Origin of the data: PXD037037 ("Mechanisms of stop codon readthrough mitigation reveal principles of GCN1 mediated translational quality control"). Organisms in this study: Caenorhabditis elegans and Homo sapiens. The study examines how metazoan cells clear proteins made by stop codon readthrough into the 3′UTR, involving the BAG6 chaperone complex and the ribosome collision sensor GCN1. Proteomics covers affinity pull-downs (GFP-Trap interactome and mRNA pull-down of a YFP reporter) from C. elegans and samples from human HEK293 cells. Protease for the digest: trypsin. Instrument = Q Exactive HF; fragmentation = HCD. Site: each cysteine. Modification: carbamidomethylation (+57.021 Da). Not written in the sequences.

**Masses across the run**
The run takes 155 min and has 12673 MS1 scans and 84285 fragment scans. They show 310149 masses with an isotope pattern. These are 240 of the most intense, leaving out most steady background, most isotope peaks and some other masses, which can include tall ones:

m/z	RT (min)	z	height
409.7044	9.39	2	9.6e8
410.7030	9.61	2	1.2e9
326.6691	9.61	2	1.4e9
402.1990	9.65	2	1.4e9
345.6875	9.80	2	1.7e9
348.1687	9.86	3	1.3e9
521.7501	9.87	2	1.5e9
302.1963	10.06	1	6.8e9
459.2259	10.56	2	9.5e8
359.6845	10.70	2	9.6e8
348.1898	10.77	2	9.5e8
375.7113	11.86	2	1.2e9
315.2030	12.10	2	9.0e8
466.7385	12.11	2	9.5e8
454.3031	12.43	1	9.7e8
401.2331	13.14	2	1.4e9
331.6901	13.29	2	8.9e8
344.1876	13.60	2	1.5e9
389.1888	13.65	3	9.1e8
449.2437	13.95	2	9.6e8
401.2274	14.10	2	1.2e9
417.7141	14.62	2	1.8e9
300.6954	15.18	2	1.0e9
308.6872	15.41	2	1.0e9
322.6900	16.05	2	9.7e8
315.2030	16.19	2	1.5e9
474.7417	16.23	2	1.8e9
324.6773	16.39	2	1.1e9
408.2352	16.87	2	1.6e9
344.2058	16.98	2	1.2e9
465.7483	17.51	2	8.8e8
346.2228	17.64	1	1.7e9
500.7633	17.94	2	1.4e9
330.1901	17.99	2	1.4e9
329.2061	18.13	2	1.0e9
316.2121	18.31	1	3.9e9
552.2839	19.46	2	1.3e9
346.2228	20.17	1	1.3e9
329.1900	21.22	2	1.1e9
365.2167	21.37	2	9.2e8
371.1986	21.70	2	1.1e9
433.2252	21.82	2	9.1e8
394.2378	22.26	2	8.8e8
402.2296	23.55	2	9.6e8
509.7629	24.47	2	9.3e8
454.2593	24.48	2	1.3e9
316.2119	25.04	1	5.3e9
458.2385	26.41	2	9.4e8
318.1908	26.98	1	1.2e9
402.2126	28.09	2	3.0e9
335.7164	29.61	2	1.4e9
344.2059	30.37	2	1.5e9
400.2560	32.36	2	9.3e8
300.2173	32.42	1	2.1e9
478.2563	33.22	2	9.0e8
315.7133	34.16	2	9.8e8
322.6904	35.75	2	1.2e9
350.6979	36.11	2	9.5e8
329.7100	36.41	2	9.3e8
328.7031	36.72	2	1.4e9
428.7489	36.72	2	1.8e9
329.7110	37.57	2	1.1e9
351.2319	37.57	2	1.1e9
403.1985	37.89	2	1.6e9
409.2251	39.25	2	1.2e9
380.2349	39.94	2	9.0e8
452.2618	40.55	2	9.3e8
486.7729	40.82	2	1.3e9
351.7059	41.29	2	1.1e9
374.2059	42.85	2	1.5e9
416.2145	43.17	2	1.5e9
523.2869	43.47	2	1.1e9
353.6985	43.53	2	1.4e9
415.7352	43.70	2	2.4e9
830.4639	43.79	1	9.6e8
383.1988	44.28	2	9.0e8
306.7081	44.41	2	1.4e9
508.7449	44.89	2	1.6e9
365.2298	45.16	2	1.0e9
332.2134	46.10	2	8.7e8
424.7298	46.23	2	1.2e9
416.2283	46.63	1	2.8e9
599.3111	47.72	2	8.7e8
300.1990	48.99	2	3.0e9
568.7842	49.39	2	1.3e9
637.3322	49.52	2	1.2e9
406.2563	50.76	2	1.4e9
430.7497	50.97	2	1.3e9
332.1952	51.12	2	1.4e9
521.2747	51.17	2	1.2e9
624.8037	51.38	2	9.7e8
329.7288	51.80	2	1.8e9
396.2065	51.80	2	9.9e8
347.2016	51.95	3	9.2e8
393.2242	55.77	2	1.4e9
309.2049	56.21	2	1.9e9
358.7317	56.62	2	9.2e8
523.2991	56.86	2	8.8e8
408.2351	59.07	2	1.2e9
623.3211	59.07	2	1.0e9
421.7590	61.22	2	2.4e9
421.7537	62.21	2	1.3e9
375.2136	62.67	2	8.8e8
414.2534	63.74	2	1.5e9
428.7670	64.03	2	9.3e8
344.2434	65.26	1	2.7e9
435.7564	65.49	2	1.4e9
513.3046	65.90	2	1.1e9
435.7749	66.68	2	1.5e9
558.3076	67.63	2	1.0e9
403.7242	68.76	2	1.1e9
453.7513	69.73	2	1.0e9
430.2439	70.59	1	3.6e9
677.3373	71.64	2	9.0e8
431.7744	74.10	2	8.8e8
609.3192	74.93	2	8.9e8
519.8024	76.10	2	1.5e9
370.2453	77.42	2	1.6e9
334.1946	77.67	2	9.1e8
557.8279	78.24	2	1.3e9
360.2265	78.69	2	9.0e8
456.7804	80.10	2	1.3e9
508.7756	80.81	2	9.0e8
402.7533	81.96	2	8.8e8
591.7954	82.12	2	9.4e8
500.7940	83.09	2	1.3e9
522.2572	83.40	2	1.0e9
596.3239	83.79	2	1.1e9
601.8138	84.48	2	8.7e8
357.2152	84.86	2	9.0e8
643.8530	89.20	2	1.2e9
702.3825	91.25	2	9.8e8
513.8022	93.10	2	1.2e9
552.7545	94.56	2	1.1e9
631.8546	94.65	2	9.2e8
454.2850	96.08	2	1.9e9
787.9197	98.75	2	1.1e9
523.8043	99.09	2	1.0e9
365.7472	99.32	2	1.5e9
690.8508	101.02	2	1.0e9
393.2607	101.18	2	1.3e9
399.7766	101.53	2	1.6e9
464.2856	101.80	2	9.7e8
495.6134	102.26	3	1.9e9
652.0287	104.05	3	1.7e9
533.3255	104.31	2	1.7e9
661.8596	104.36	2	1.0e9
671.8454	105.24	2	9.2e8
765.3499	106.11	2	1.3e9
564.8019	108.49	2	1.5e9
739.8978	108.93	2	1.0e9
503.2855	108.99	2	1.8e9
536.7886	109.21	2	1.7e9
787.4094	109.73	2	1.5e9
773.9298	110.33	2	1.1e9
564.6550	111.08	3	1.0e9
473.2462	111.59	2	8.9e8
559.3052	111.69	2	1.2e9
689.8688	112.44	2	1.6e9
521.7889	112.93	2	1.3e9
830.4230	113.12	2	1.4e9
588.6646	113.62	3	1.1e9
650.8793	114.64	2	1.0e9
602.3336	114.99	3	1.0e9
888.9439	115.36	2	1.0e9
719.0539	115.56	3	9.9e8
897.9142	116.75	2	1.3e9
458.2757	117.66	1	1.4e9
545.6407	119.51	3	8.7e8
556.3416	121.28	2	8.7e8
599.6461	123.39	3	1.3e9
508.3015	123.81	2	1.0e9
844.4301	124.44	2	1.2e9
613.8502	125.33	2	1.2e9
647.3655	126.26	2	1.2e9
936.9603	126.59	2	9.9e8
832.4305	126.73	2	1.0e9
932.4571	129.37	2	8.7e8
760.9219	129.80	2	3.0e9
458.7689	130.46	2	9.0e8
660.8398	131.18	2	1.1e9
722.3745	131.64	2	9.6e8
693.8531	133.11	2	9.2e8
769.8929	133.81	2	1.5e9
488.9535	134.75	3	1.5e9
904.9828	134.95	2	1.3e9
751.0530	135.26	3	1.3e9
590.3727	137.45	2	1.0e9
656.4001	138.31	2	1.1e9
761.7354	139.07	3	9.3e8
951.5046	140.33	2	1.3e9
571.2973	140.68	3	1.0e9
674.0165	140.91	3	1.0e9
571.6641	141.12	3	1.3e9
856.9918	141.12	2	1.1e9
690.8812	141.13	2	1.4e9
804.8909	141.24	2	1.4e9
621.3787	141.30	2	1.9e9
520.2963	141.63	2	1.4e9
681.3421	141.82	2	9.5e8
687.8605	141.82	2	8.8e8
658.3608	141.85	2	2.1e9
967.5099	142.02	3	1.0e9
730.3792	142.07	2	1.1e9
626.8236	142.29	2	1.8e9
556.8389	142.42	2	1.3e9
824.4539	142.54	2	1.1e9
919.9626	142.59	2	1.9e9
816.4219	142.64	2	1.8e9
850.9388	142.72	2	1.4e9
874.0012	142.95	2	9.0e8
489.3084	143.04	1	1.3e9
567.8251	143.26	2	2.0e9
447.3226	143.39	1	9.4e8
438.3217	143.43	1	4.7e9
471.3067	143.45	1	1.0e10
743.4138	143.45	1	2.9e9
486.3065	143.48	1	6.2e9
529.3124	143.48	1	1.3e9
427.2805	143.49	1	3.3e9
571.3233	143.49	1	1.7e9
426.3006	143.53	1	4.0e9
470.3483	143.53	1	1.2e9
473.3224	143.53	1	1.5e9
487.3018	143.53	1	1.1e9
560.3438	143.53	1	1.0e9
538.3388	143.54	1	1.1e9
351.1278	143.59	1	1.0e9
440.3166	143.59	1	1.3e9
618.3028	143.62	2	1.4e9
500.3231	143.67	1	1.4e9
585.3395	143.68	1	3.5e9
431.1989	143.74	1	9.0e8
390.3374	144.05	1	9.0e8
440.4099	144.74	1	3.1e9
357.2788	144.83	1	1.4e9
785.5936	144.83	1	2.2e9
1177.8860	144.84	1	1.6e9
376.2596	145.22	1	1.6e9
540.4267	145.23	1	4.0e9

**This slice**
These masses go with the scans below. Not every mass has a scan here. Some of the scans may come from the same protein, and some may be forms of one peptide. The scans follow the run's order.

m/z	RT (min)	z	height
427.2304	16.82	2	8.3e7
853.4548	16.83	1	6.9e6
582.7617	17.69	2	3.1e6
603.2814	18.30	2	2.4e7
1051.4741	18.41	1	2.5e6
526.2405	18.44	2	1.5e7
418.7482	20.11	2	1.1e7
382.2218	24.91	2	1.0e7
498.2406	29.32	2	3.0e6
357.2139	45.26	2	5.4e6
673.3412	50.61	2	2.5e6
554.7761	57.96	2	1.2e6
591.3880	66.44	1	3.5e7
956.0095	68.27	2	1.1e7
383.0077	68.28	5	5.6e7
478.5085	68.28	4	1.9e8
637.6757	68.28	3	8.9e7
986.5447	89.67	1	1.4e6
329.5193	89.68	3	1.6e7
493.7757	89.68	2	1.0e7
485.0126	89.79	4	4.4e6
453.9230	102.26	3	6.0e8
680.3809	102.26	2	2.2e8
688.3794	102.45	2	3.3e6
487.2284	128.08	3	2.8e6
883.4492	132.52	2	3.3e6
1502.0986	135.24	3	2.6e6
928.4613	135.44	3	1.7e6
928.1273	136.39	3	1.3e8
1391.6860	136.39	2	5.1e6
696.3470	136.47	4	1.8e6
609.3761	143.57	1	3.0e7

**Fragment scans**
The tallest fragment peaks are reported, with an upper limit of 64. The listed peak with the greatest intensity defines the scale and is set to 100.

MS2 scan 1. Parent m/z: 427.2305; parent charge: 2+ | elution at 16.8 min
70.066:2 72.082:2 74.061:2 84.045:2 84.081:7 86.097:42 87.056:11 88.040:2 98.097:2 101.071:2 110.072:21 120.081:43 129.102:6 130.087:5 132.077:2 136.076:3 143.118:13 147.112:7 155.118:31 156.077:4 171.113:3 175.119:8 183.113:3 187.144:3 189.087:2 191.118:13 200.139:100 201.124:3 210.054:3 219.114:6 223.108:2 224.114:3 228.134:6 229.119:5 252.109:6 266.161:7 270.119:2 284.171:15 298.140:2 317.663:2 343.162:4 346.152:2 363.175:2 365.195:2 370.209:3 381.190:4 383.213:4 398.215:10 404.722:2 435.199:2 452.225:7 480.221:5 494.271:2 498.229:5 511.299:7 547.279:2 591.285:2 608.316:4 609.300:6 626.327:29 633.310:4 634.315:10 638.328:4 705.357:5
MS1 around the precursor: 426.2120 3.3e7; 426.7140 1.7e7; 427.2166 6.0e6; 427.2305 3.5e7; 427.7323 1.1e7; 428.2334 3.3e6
Marked peaks:
| m/z | ion |
|---|---|
| 147.112 | y1 +K |
| 284.171 | y2 +H |
| 511.299 | y4 +NI |
| 626.327 | y5 +D |
| 370.209 | y6(2+) +L |
| 228.134 | b2 +NL |
| 343.162 | b3 +D |
| 129.102 | y1-H2O |
| 130.087 | y1-NH3 |
| 266.161 | y2-H2O |
| 494.271 | y4-NH3 |
| 608.316 | y5-H2O |
| 609.300 | y5-NH3 |
| 87.056 | a1 |
| 200.139 | a2 |
| 201.124 | internal-LD-CO |
| 229.119 | internal-LD |
| 365.195 | internal-NIH |
| 480.221 | internal-DNIH |
| 84.081 | imm(K-NH3) |
| 86.097 | imm(L/I) |
| 88.040 | imm(D) |
| 110.072 | imm(H) |
ID: NLDNIHK
Assignment confidence: 95%

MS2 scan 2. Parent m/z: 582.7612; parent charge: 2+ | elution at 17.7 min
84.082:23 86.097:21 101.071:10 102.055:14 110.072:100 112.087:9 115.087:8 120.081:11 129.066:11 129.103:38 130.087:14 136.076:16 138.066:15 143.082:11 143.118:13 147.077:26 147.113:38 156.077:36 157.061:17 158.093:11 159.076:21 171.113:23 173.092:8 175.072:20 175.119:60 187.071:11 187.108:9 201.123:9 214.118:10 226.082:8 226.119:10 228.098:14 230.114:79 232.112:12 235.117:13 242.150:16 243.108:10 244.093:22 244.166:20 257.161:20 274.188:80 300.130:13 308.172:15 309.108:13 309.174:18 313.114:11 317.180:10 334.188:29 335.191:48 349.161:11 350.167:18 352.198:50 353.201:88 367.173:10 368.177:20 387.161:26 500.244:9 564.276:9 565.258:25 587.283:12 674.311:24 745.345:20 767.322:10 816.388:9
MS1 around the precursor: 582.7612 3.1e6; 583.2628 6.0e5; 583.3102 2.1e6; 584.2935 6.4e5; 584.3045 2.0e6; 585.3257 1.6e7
Marked peaks:
| m/z | ion |
|---|---|
| 156.077 | y1 +H |
| 243.108 | y2 +S |
| 300.130 | y3 +G |
| 387.161 | y4 +S |
| 500.244 | y5 +I |
| 587.283 | y6 +S |
| 674.311 | y7 +S |
| 745.345 | y8 +A |
| 816.388 | y9 +A |
| 175.072 | b2 +SS |
| 138.066 | y1-H2O |
| 157.061 | b2-H2O |
| 244.093 | b3-H2O |
| 147.077 | a2 |
| 230.114 | internal-SAA |
| 86.097 | imm(L/I) |
| 110.072 | imm(H) |
ID: SSSSAASSISGSH
Assignment confidence: 99%

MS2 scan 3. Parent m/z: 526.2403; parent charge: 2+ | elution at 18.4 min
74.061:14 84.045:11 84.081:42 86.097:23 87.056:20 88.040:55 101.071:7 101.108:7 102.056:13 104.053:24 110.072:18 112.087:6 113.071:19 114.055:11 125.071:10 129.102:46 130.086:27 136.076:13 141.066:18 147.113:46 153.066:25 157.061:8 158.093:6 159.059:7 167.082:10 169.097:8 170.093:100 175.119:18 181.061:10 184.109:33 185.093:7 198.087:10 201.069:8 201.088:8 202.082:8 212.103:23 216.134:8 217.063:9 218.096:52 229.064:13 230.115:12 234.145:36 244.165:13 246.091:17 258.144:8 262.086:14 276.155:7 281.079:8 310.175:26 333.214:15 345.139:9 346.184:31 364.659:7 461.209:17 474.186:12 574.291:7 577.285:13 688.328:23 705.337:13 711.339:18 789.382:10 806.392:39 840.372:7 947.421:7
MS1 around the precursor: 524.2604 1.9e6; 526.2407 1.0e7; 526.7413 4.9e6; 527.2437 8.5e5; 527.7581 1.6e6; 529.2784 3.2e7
Marked peaks:
| m/z | ion |
|---|---|
| 147.113 | y1 +K |
| 234.145 | y2 +S |
| 333.214 | y3 +V |
| 577.285 | y5 +DE |
| 705.337 | y6 +Q |
| 806.392 | y7 +T |
| 246.091 | b2 +NM |
| 129.102 | y1-H2O |
| 130.086 | y1-NH3 |
| 216.134 | y2-H2O |
| 229.064 | b2-NH3 |
| 87.056 | a1 |
| 218.096 | a2 |
| 345.139 | internal-TQD |
| 474.186 | internal-TQDE |
| 74.061 | imm(T) |
| 84.045 | imm(E-H2O) |
| 84.081 | imm(K-NH3) |
| 88.040 | imm(D) |
| 101.071 | imm(Q) |
| 101.108 | imm(K) |
| 102.056 | imm(E) |
| 104.053 | imm(M) |
ID: NMTQDEVSK
Assignment confidence: 99%

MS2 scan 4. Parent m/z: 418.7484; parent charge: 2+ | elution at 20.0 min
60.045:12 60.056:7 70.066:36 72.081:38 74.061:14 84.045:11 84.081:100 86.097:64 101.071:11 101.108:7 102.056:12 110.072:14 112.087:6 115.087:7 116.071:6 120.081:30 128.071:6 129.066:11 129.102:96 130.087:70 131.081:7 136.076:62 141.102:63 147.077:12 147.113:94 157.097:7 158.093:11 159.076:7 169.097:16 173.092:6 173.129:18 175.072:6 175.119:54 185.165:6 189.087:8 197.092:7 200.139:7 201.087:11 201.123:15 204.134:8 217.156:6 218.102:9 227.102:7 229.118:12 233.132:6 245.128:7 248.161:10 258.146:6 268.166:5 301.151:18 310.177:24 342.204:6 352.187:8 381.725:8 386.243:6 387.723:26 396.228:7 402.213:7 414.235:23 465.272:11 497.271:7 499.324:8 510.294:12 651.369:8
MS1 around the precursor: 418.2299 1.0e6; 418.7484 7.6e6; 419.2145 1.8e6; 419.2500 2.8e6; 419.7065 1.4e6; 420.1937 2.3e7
Marked peaks: -
ID: unknown

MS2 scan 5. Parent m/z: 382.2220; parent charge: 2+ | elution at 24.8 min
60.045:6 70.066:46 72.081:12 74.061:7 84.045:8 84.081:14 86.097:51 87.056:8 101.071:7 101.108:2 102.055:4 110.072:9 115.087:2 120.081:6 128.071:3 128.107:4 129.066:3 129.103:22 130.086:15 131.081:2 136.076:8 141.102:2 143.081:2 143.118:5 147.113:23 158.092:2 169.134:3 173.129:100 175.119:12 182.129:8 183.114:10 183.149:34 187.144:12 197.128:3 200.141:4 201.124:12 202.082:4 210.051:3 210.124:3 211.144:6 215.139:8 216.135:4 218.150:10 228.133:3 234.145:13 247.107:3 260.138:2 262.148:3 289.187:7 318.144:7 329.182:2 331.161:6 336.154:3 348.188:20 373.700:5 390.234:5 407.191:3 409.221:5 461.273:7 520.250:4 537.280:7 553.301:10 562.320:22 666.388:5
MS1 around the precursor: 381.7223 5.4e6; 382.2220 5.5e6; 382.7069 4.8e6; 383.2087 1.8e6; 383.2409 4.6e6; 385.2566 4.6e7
Marked peaks:
| m/z | ion |
|---|---|
| 147.113 | y1 +K |
| 218.150 | y2 +A |
| 289.187 | y3 +A |
| 390.234 | y4 +T |
| 553.301 | y5 +Y |
| 666.388 | y6 +I |
| 211.144 | b2 +PI |
| 129.103 | y1-H2O |
| 130.086 | y1-NH3 |
| 200.141 | y2-H2O |
| 201.124 | y2-NH3 |
| 183.149 | a2 |
| 318.144 | internal-YTA-H2O |
| 336.154 | internal-YTA |
| 407.191 | internal-YTAA |
| 70.066 | imm(P) |
| 74.061 | imm(T) |
| 84.081 | imm(K-NH3) |
| 86.097 | imm(L/I) |
| 101.108 | imm(K) |
| 136.076 | imm(Y) |
ID: PIYTAAK
Assignment confidence: 95%

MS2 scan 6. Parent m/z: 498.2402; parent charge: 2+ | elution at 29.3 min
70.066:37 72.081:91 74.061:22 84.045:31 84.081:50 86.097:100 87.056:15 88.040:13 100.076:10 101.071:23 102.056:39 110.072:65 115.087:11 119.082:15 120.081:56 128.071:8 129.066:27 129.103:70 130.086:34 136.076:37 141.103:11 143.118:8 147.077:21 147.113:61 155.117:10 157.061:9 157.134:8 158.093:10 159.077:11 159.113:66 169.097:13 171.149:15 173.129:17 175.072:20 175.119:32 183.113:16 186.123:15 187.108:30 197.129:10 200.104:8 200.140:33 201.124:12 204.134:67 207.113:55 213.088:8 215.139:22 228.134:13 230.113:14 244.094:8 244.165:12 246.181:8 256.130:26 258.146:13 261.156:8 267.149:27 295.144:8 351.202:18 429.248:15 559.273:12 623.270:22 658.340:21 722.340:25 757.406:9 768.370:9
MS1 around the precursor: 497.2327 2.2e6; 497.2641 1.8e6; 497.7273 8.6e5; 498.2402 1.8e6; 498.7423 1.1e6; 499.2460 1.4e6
Marked peaks:
| m/z | ion |
|---|---|
| 147.113 | y1 +K |
| 246.181 | y2 +V |
| 623.270 | y5 +DDM[+15.9949] |
| 722.340 | y6 +V |
| 175.072 | b2 +SS |
| 129.103 | y1-H2O |
| 130.086 | y1-NH3 |
| 559.273 | y5-CH4SO |
| 658.340 | y6-CH4SO |
| 757.406 | y7-CH4SO |
| 157.061 | b2-H2O |
| 256.130 | b3-H2O |
| 147.077 | a2 |
| 72.081 | imm(V) |
| 84.081 | imm(K-NH3) |
| 88.040 | imm(D) |
ID: SSVVDDM[+15.9949]VK
Assignment confidence: 99%

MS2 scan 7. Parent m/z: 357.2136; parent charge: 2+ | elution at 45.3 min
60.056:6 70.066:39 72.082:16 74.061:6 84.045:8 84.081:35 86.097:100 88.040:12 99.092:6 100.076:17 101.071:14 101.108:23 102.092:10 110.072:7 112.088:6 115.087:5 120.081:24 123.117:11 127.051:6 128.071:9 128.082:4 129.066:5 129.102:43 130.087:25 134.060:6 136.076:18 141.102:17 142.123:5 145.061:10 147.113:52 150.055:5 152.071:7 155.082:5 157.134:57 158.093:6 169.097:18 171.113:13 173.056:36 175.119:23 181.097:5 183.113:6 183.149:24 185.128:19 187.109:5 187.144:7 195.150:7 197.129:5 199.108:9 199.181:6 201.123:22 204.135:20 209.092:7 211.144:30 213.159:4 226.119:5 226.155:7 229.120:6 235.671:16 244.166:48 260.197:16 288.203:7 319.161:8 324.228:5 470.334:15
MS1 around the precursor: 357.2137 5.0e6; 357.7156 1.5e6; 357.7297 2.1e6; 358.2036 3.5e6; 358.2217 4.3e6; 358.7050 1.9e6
Marked peaks:
| m/z | ion |
|---|---|
| 147.113 | y1 +K |
| 260.197 | y2 +L |
| 470.334 | y4 +PL |
| 235.671 | y4(2+) |
| 173.056 | b2 +DG |
| 129.102 | y1-H2O |
| 130.087 | y1-NH3 |
| 88.040 | a1 |
| 145.061 | a2 |
| 226.119 | internal-GAP |
| 324.228 | internal-PLL |
| 70.066 | imm(P) |
| 84.081 | imm(K-NH3) |
| 86.097 | imm(L/I) |
| 101.108 | imm(K) |
ID: DGAPLLK
Assignment confidence: 90%

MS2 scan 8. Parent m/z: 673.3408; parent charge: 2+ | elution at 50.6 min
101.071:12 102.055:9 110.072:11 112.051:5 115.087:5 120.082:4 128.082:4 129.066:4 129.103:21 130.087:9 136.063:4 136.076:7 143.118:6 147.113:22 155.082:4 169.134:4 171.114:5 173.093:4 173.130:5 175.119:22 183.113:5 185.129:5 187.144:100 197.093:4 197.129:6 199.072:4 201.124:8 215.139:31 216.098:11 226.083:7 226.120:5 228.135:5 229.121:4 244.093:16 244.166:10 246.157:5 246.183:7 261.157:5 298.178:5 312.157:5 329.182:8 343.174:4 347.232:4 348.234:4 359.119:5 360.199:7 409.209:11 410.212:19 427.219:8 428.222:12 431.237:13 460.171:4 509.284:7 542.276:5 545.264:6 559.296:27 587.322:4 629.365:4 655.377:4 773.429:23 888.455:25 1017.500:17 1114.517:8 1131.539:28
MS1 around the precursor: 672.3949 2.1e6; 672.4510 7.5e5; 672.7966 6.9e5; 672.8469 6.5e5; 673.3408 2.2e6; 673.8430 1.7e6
Marked peaks:
| m/z | ion |
|---|---|
| 175.119 | y1 +R |
| 246.157 | y2 +A |
| 360.199 | y3 +N |
| 431.237 | y4 +A |
| 559.296 | y5 +Q |
| 773.429 | y7 +TI |
| 888.455 | y8 +D |
| 1017.500 | y9 +E |
| 1131.539 | y10 +N |
| 215.139 | b2 +TL |
| 329.182 | b3 +N |
| 343.174 | y3-NH3 |
| 1114.517 | y10-NH3 |
| 197.129 | b2-H2O |
| 312.157 | b3-NH3 |
| 187.144 | a2 |
| 216.098 | internal-NE-CO |
| 226.083 | internal-NE-H2O |
| 228.135 | internal-LN |
| 244.093 | internal-NE |
| 359.119 | internal-NED |
| 460.171 | internal-NEDT |
| 101.071 | imm(Q) |
| 102.055 | imm(E) |
ID: TLNEDTIQANAR
Assignment confidence: 99%

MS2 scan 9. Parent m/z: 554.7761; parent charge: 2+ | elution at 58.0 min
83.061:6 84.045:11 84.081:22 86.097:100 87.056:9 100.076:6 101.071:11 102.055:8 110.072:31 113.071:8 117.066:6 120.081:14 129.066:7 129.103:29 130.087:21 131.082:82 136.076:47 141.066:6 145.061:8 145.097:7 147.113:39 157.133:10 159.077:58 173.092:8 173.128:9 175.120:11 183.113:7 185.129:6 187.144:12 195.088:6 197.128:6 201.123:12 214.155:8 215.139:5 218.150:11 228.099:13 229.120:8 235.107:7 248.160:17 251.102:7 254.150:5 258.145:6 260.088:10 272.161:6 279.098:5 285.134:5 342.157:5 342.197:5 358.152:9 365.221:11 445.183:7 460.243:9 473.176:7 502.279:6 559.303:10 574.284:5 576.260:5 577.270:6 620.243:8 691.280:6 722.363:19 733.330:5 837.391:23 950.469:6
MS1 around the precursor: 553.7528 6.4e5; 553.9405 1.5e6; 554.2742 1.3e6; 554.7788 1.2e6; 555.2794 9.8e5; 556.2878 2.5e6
Marked peaks:
| m/z | ion |
|---|---|
| 147.113 | y1 +K |
| 218.150 | y2 +A |
| 365.221 | y3 +F |
| 502.279 | y4 +H |
| 559.303 | y5 +G |
| 722.363 | y6 +Y |
| 837.391 | y7 +D |
| 950.469 | y8 +L |
| 159.077 | b2 +SA |
| 272.161 | b3 +L |
| 129.103 | y1-H2O |
| 130.087 | y1-NH3 |
| 201.123 | y2-NH3 |
| 141.066 | b2-H2O |
| 254.150 | b3-H2O |
| 131.082 | a2 |
| 157.133 | internal-AL-CO |
| 185.129 | internal-AL |
| 195.088 | internal-GH |
| 229.120 | internal-LD |
| 251.102 | internal-DY-CO |
| 279.098 | internal-DY |
| 285.134 | internal-HF |
| 342.157 | internal-GHF |
| 358.152 | internal-YGH |
| 473.176 | internal-DYGH |
| 84.081 | imm(K-NH3) |
| 86.097 | imm(L/I) |
| 110.072 | imm(H) |
| 120.081 | imm(F) |
| 136.076 | imm(Y) |
ID: SALDYGHFAK
Assignment confidence: 99%

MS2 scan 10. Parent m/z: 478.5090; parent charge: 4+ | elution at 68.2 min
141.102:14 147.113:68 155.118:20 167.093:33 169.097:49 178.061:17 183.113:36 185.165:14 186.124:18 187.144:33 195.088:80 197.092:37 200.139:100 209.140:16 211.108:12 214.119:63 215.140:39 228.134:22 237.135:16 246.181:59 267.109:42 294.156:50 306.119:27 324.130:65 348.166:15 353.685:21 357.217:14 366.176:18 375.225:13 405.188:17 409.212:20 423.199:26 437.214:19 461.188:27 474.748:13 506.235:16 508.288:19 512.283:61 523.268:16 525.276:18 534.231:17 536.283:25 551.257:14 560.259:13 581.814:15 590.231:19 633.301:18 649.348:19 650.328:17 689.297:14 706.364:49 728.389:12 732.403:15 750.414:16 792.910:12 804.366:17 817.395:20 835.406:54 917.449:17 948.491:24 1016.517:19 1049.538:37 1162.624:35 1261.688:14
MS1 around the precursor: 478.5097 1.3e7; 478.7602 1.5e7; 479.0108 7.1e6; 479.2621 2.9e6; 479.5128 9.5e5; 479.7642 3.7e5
Marked peaks:
| m/z | ion |
|---|---|
| 147.113 | y1 +K |
| 246.181 | y2 +V |
| 375.225 | y3 +E |
| 512.283 | y4 +H |
| 649.348 | y5 +H |
| 706.364 | y6 +G |
| 353.685 | y6(2+) |
| 835.406 | y7 +E |
| 948.491 | y8 +I |
| 474.748 | y8(2+) |
| 1049.538 | y9 +T |
| 525.276 | y9(2+) |
| 1162.624 | y10 +L |
| 581.814 | y10(2+) |
| 1261.688 | y11 +V |
| 728.389 | y13(2+) +GH |
| 792.910 | y14(2+) +E |
| 214.119 | b2 +VN |
| 650.328 | b6 |
| 357.217 | y3-H2O |
| 817.395 | y7-H2O |
| 197.092 | b2-NH3 |
| 633.301 | b6-NH3 |
| 186.124 | a2 |
| 167.093 | internal-GH-CO |
| 187.144 | internal-LT-CO |
| 195.088 | internal-GH |
| 200.139 | internal-NL-CO |
| 209.140 | internal-HV-CO |
| 215.140 | internal-LT |
| 228.134 | internal-NL |
| 237.135 | internal-HV |
| 267.109 | internal-HE |
| 294.156 | internal-GHV |
| 306.119 | internal-EGH-H2O |
| 324.130 | internal-EGH |
| 348.166 | internal-HEV-H2O |
| 366.176 | internal-HEV |
| 423.199 | internal-EGHV |
| 437.214 | internal-LEGH |
| 461.188 | internal-EGHH |
ID: VNLEGHVLTIEGHHEVK
Assignment confidence: 99%

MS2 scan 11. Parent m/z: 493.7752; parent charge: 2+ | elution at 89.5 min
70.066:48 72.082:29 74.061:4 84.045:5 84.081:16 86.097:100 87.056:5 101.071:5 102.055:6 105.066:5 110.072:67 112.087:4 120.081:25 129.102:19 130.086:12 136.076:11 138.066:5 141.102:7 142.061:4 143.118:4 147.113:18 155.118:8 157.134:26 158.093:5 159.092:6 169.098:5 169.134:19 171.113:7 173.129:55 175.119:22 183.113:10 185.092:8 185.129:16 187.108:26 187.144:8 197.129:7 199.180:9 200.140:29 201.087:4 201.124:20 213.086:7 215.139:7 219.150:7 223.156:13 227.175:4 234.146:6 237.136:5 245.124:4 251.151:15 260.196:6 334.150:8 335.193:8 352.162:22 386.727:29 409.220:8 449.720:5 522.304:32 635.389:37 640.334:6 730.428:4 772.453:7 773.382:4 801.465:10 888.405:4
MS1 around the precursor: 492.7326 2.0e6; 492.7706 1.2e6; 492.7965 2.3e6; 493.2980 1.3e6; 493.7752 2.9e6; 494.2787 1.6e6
Marked peaks:
| m/z | ion |
|---|---|
| 175.119 | y1 +R |
| 409.220 | y3 +FS |
| 522.304 | y4 +L |
| 635.389 | y5 +L |
| 772.453 | y6 +H |
| 386.727 | y6(2+) |
| 352.162 | b3 +DVH |
| 158.093 | y1-NH3 |
| 245.124 | y2-NH3 |
| 334.150 | b3-H2O |
| 187.108 | a2 |
| 199.180 | internal-LL-CO |
| 223.156 | internal-HL-CO |
| 227.175 | internal-LL |
| 237.136 | internal-VH |
| 251.151 | internal-HL |
| 72.082 | imm(V) |
| 86.097 | imm(L/I) |
| 110.072 | imm(H) |
| 112.087 | imm(R-NH3) |
| 120.081 | imm(F) |
ID: DVHLLFSR
Assignment confidence: 99%

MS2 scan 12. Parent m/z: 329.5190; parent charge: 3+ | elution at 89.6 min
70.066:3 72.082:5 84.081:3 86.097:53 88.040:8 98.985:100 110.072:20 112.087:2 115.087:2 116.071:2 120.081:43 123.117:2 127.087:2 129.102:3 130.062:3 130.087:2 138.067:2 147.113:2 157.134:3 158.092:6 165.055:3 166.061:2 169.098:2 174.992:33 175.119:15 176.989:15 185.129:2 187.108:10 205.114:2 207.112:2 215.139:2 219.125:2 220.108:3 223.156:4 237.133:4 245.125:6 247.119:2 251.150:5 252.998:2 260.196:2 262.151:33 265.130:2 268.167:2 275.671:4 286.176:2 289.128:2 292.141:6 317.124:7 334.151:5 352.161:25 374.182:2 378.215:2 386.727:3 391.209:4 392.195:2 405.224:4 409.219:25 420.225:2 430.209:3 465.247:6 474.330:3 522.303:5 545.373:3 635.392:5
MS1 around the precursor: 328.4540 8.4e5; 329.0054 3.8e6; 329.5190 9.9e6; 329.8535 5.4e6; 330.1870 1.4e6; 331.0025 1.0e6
The same neutral mass as scan 11, at another charge and at about the same time. Recurring here: scan 11's b3, y1, y3, y4, y5 and y6(2+).
Marked peaks:
| m/z | ion |
|---|---|
| 175.119 | y1 +R |
| 262.151 | y2 +S |
| 409.219 | y3 +F |
| 205.114 | y3(2+) |
| 522.303 | y4 +L |
| 635.392 | y5 +L |
| 386.727 | y6(2+) +H |
| 352.161 | b3 +DVH |
| 465.247 | b4 +L |
| 158.092 | y1-NH3 |
| 245.125 | y2-NH3 |
| 391.209 | y3-H2O |
| 392.195 | y3-NH3 |
| 378.215 | y6-NH3(2+) |
| 334.151 | b3-H2O |
| 88.040 | a1 |
| 187.108 | a2 |
| 223.156 | internal-HL-CO |
| 237.133 | internal-VH |
| 251.150 | internal-HL |
| 72.082 | imm(V) |
| 86.097 | imm(L/I) |
| 110.072 | imm(H) |
| 112.087 | imm(R-NH3) |
| 120.081 | imm(F) |
ID: DVHLLFSR
Assignment confidence: 99%

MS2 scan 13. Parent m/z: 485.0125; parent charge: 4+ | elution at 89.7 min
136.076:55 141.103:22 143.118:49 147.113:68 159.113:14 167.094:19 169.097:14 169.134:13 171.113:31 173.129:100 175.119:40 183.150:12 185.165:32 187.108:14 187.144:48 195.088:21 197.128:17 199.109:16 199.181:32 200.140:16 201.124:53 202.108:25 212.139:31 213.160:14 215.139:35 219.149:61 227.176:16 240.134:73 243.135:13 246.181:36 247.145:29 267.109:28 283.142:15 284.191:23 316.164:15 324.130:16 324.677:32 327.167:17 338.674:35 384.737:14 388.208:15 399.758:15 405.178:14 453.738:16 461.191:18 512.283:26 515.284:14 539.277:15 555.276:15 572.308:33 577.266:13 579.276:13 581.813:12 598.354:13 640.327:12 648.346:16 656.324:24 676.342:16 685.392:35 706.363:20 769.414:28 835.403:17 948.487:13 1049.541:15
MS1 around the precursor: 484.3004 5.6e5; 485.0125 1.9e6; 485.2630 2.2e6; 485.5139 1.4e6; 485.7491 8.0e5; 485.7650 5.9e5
Relative to scan 10, the neutral mass is about 26.01 Da heavier. The peaks in common include that scan's y1, y2, y4, y6, y7, y8, y9 and y10(2+). Shifted by that mass: that scan's b2 to 240.134, b6 to 676.342.
Marked peaks:
| m/z | ion |
|---|---|
| 147.113 | y1 +K |
| 246.181 | y2 +V |
| 512.283 | y4 +HE |
| 706.363 | y6 +GH |
| 835.403 | y7 +E |
| 948.487 | y8 +I |
| 1049.541 | y9 +T |
| 581.813 | y10(2+) +L |
| 453.738 | y16(4+) |
| 240.134 | b2 +[+26.0157]-VN |
| 539.277 | b5 +LEG |
| 676.342 | b6 +H |
| 338.674 | b6(2+) |
| 388.208 | b7(2+) +V |
| 212.139 | a2 |
| 648.346 | a6 |
| 324.130 | internal-EGH |
| 461.191 | internal-EGHH |
ID: [+26.0157]-VNLEGHVLTIEGHHEVK
Assignment confidence: 85%

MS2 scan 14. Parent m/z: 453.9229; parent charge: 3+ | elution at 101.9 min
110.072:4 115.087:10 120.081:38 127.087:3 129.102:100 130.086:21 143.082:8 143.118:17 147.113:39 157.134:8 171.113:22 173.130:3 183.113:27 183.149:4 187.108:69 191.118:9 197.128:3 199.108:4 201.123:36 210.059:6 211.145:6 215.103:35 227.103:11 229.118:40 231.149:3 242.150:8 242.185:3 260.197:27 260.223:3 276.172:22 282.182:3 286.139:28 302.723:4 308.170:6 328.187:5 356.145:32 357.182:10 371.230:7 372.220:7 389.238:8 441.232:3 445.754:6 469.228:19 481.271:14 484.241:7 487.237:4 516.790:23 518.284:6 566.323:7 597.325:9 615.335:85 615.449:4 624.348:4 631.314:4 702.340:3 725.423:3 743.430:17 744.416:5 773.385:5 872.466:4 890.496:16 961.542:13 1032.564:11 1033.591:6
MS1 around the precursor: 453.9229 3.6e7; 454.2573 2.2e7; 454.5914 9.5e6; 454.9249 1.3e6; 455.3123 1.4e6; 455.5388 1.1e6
Marked peaks:
| m/z | ion |
|---|---|
| 147.113 | y1 +K |
| 260.197 | y2 +L |
| 389.238 | y3 +E |
| 518.284 | y4 +E |
| 615.335 | y5 +P |
| 308.170 | y5(2+) |
| 743.430 | y6 +K |
| 372.220 | y6(2+) |
| 890.496 | y7 +F |
| 445.754 | y7(2+) |
| 961.542 | y8 +A |
| 481.271 | y8(2+) |
| 1032.564 | y9 +A |
| 516.790 | y9(2+) |
| 566.323 | y10(2+) +V |
| 229.118 | b2 +LD |
| 328.187 | b3 +V |
| 129.102 | y1-H2O |
| 130.086 | y1-NH3 |
| 242.185 | y2-H2O |
| 371.230 | y3-H2O |
| 597.325 | y5-H2O |
| 725.423 | y6-H2O |
| 201.123 | a2 |
| 115.087 | internal-AA-CO |
| 143.082 | internal-AA |
| 143.118 | internal-VA-CO |
| 171.113 | internal-VA |
| 187.108 | internal-DV-CO |
| 199.108 | internal-PE-CO |
| 215.103 | internal-DV |
| 227.103 | internal-PE |
| 242.150 | internal-VAA |
| 276.172 | internal-FK |
| 286.139 | internal-DVA |
| 356.145 | internal-PEE |
| 469.228 | internal-PEEL |
| 484.241 | internal-KPEE |
| 120.081 | imm(F) |
ID: LDVAAFKPEELK
Assignment confidence: 99%

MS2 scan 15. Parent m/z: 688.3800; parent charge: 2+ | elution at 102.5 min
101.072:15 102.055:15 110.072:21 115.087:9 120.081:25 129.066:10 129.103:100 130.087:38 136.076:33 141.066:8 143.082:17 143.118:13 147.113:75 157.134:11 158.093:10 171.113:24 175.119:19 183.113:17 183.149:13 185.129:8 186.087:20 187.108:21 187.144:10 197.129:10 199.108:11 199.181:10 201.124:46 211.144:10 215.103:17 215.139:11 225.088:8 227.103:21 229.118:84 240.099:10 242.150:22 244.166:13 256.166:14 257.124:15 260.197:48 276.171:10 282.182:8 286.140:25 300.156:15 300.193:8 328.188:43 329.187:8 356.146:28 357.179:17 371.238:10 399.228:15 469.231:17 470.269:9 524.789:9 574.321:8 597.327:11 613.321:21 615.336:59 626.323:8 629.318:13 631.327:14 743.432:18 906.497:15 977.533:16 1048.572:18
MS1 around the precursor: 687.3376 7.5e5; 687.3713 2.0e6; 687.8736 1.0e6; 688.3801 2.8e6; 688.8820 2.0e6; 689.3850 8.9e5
Marked peaks: -
ID: unidentified

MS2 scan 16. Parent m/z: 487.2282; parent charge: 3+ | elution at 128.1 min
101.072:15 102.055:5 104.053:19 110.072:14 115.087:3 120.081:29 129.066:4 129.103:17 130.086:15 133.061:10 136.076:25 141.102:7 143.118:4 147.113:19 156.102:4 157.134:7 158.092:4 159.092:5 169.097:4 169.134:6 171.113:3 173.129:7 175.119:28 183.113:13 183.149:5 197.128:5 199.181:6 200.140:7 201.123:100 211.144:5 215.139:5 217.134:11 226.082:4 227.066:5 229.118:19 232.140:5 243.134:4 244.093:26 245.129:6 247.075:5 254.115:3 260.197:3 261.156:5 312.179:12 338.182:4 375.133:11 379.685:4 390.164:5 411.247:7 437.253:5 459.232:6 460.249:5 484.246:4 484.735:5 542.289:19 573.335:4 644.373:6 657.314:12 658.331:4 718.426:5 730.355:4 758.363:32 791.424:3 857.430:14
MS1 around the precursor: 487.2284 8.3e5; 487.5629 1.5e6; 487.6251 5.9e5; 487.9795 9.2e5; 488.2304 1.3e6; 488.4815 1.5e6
Marked peaks:
| m/z | ion |
|---|---|
| 175.119 | y1 +R |
| 312.179 | y2 +H |
| 411.247 | y3 +V |
| 542.289 | y4 +M |
| 657.314 | y5 +D |
| 758.363 | y6 +T |
| 379.685 | y6(2+) |
| 857.430 | y7 +V |
| 229.118 | b2 +DL |
| 158.092 | y1-NH3 |
| 484.246 | y8-H2O(2+) |
| 484.735 | y8-NH3(2+) |
| 201.123 | a2 |
| 244.093 | internal-DQ |
| 247.075 | internal-MD |
| 375.133 | internal-MDQ |
| 101.072 | imm(Q) |
| 104.053 | imm(M) |
| 110.072 | imm(H) |
ID: DLMDQVTDMVHR
Assignment confidence: 99%

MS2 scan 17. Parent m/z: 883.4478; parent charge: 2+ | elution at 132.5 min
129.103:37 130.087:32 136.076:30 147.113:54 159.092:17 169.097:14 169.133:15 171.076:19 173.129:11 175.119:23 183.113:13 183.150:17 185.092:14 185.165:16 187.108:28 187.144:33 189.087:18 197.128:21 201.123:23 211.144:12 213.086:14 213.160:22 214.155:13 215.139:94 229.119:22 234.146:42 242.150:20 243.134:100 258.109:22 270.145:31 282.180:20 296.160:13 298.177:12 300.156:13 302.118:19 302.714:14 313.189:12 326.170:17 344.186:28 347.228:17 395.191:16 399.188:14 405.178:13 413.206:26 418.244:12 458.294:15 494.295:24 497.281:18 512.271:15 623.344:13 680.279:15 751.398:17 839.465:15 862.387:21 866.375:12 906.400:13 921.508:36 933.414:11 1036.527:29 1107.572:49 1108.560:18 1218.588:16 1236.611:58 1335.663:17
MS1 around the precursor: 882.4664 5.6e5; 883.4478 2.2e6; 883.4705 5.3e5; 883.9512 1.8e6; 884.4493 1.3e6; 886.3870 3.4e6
Marked peaks:
| m/z | ion |
|---|---|
| 147.113 | y1 +K |
| 234.146 | y2 +S |
| 347.228 | y3 +I |
| 494.295 | y4 +F |
| 623.344 | y5 +E |
| 751.398 | y6 +Q |
| 921.508 | y8 +GL |
| 1036.527 | y9 +D |
| 1107.572 | y10 +A |
| 1236.611 | y11 +E |
| 1335.663 | y12 +V |
| 243.134 | b2 +LE |
| 344.186 | b3 +T |
| 129.103 | y1-H2O |
| 130.087 | y1-NH3 |
| 1218.588 | y11-H2O |
| 326.170 | b3-H2O |
| 413.206 | b4-H2O |
| 512.271 | b5-H2O |
| 215.139 | a2 |
| 169.097 | internal-SV-H2O |
| 171.076 | internal-TS-H2O |
| 173.129 | internal-IS-CO |
| 183.113 | internal-IS-H2O |
| 187.108 | internal-SV |
| 189.087 | internal-TS |
| 201.123 | internal-IS |
| 214.155 | internal-LQ-CO |
| 229.119 | internal-VE |
| 242.150 | internal-LQ |
| 258.109 | internal-QE |
| 300.156 | internal-VEA |
| 405.178 | internal-QEF |
ID: LETSVEADGLQEFISK
Assignment confidence: 99%

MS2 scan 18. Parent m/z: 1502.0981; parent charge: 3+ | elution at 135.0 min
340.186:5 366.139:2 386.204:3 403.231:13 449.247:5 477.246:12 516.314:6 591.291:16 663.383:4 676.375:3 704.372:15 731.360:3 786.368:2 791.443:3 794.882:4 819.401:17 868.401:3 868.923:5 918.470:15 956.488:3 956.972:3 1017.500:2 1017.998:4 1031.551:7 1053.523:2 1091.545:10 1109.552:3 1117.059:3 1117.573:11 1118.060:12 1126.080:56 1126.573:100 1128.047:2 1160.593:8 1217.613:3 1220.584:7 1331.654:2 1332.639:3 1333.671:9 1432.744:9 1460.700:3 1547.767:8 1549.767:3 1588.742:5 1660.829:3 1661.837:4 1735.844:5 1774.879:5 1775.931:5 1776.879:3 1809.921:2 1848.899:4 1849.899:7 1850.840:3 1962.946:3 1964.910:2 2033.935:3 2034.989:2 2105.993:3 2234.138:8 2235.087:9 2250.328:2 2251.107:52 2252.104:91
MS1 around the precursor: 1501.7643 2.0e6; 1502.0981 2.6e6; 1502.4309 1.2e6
Marked peaks: -
ID: no confident match

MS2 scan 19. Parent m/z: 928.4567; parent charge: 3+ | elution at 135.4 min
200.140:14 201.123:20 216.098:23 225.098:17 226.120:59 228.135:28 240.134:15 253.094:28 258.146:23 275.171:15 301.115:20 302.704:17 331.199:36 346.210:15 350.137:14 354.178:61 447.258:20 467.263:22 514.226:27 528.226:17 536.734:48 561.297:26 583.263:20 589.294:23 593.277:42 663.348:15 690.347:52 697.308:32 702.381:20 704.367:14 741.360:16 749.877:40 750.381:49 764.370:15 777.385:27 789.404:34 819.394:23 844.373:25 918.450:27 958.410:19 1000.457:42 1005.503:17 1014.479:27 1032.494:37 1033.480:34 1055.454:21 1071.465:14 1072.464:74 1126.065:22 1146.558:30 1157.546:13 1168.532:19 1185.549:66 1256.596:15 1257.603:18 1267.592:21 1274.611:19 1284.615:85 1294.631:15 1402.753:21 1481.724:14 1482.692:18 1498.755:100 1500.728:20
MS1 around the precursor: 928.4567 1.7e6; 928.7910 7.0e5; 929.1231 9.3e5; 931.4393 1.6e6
Marked peaks:
| m/z | ion |
|---|---|
| 275.171 | y2 +QK |
| 346.210 | y3 +A |
| 447.258 | y4 +T |
| 561.297 | y5 +N |
| 690.347 | y6 +E |
| 789.404 | y7 +V |
| 918.450 | y8 +E |
| 1032.494 | y9 +N |
| 1498.755 | y13 |
| 749.877 | y13(2+) |
| 225.098 | b2 +HS |
| 583.263 | b5 +MLN |
| 697.308 | b6 +N |
| 844.373 | b7 +F |
| 958.410 | b8 +N |
| 1072.464 | b9 +N |
| 536.734 | b9(2+) |
| 1185.549 | b10 +I |
| 593.277 | b10(2+) |
| 1284.615 | b11 +V |
| 819.394 | b14(2+) +PQQ |
| 258.146 | y2-NH3 |
| 1014.479 | y9-H2O |
| 1256.596 | y11-NH3 |
| 1481.724 | y13-NH3 |
| 741.360 | y13-NH3(2+) |
| 528.226 | b9-NH3(2+) |
| 1168.532 | b10-NH3 |
| 1267.592 | b11-NH3 |
| 1157.546 | a10 |
| 200.140 | internal-LN-CO |
| 216.098 | internal-NT |
| 226.120 | internal-PQ |
| 228.135 | internal-LN |
| 354.178 | internal-PQQ |
| 467.263 | internal-PQQL |
| 750.381 | y13(2+) 13C |
| 1257.603 | y11-NH3 13C |
ID: HSMLNNFNNIVPQQLNEVENTAQK at M+1
Assignment confidence: 60%
Other candidates: HSMLNNFNNIVPQQLN[+0.9840]EVENTAQK 25%
The 1 Da shift has two readings: isotope or deamidation.

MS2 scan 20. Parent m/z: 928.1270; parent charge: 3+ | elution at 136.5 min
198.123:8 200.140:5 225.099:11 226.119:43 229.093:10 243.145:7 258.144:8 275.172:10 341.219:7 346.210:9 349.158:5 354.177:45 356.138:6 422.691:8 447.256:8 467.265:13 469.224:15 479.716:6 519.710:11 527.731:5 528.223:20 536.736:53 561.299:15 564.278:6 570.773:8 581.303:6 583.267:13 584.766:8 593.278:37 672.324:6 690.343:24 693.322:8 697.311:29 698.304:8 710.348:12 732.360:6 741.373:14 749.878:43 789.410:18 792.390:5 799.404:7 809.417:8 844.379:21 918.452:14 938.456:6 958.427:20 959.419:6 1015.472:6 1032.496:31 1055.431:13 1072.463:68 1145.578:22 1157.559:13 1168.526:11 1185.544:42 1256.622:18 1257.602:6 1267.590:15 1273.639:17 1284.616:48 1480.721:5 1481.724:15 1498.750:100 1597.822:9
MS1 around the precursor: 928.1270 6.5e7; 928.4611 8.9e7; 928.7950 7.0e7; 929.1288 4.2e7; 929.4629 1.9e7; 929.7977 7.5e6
Marked peaks:
| m/z | ion |
|---|---|
| 275.172 | y2 +QK |
| 346.210 | y3 +A |
| 447.256 | y4 +T |
| 561.299 | y5 +N |
| 690.343 | y6 +E |
| 789.410 | y7 +V |
| 918.452 | y8 +E |
| 1032.496 | y9 +N |
| 1145.578 | y10 +L |
| 1273.639 | y11 +Q |
| 1498.750 | y13 +PQ |
| 749.878 | y13(2+) |
| 1597.822 | y14 +V |
| 225.099 | b2 +HS |
| 356.138 | b3 +M |
| 469.224 | b4 +L |
| 583.267 | b5 +N |
| 697.311 | b6 +N |
| 349.158 | b6(2+) |
| 844.379 | b7 +F |
| 422.691 | b7(2+) |
| 958.427 | b8 +N |
| 479.716 | b8(2+) |
| 1072.463 | b9 +N |
| 536.736 | b9(2+) |
| 1185.544 | b10 +I |
| 593.278 | b10(2+) |
| 1284.616 | b11 +V |
| 258.144 | y2-NH3 |
| 1015.472 | y9-NH3 |
| 1256.622 | y11-NH3 |
| 1481.724 | y13-NH3 |
| 741.373 | y13-NH3(2+) |
| 1055.431 | b9-NH3 |
| 527.731 | b9-H2O(2+) |
| 528.223 | b9-NH3(2+) |
| 1168.526 | b10-NH3 |
| 584.766 | b10-NH3(2+) |
| 1267.590 | b11-NH3 |
| 1157.559 | a10 |
| 198.123 | internal-PQ-CO |
| 226.119 | internal-PQ |
| 229.093 | internal-NN |
| 354.177 | internal-PQQ |
| 581.303 | internal-PQQLN |
| 710.348 | internal-PQQLNE |
ID: HSMLNNFNNIVPQQLNEVENTAQK
Assignment confidence: 99%

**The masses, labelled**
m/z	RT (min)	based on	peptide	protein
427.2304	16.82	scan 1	NLDNIHK	inx-12
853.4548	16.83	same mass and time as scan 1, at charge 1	NLDNIHK	inx-12
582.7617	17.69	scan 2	SSSSAASSISGSH	Uncharacterized protein (Q9NLC7)
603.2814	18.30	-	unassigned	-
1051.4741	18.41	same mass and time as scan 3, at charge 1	NMTQDEVSK	mrpl-34
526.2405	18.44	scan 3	NMTQDEVSK	mrpl-34
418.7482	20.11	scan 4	unassigned	-
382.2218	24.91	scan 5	PIYTAAK	mrpl-34
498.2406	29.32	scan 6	SSVVDDM[+15.9949]VK	inos-1
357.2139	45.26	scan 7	DGAPLLK	inx-12
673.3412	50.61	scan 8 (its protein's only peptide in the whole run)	TLNEDTIQANAR	T03F6.3 (rests on one peptide)
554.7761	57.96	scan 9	SALDYGHFAK	skat-1
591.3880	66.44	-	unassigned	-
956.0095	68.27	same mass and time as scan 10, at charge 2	VNLEGHVLTIEGHHEVK	sip-1
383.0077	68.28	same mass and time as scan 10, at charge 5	VNLEGHVLTIEGHHEVK	sip-1
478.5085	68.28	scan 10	VNLEGHVLTIEGHHEVK	sip-1
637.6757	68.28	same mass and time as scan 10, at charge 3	VNLEGHVLTIEGHHEVK	sip-1
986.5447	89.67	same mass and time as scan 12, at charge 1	DVHLLFSR	mrpl-34
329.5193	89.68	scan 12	DVHLLFSR	mrpl-34
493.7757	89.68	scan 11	DVHLLFSR	mrpl-34
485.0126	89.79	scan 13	[+26.0157]-VNLEGHVLTIEGHHEVK	sip-1
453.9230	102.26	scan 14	LDVAAFKPEELK	sip-1
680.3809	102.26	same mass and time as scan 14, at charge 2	LDVAAFKPEELK	sip-1
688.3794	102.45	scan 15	unassigned	-
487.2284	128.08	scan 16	DLMDQVTDMVHR	Uncharacterized protein (Q9NLC7)
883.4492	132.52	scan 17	LETSVEADGLQEFISK	maph-1.2
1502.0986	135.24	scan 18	unassigned	-
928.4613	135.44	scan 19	HSMLNNFNNIVPQQLNEVENTAQK at M+1 (uncertain)	sip-1
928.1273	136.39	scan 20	HSMLNNFNNIVPQQLNEVENTAQK	sip-1
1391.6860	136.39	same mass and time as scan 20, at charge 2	HSMLNNFNNIVPQQLNEVENTAQK	sip-1
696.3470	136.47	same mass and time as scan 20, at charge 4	HSMLNNFNNIVPQQLNEVENTAQK	sip-1
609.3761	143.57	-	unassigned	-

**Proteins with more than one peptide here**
- Scans 1 and 7: 2 peptides of Innexin-12 (inx-12, O01634). These scans cover residues 262-268 and 394-400 of its 408 residues.
- Scans 2 and 16: 2 peptides of Uncharacterized protein (CELE_F58D5.7, Q9NLC7). These scans cover residues 132-143 and 246-258 of its 258 residues.
- Scans 3, 5, 11 and 12: 3 peptides of Large ribosomal subunit protein mL43 (mrpl-34, O02220). These scans cover residues 12-18 and 110-126 of its 189 residues.
- Scans 10, 13, 14, 19 and 20: 3 peptides of Stress-induced protein 1 (sip-1, Q20363). These scans cover residues 29-52 and 57-85 of its 159 residues.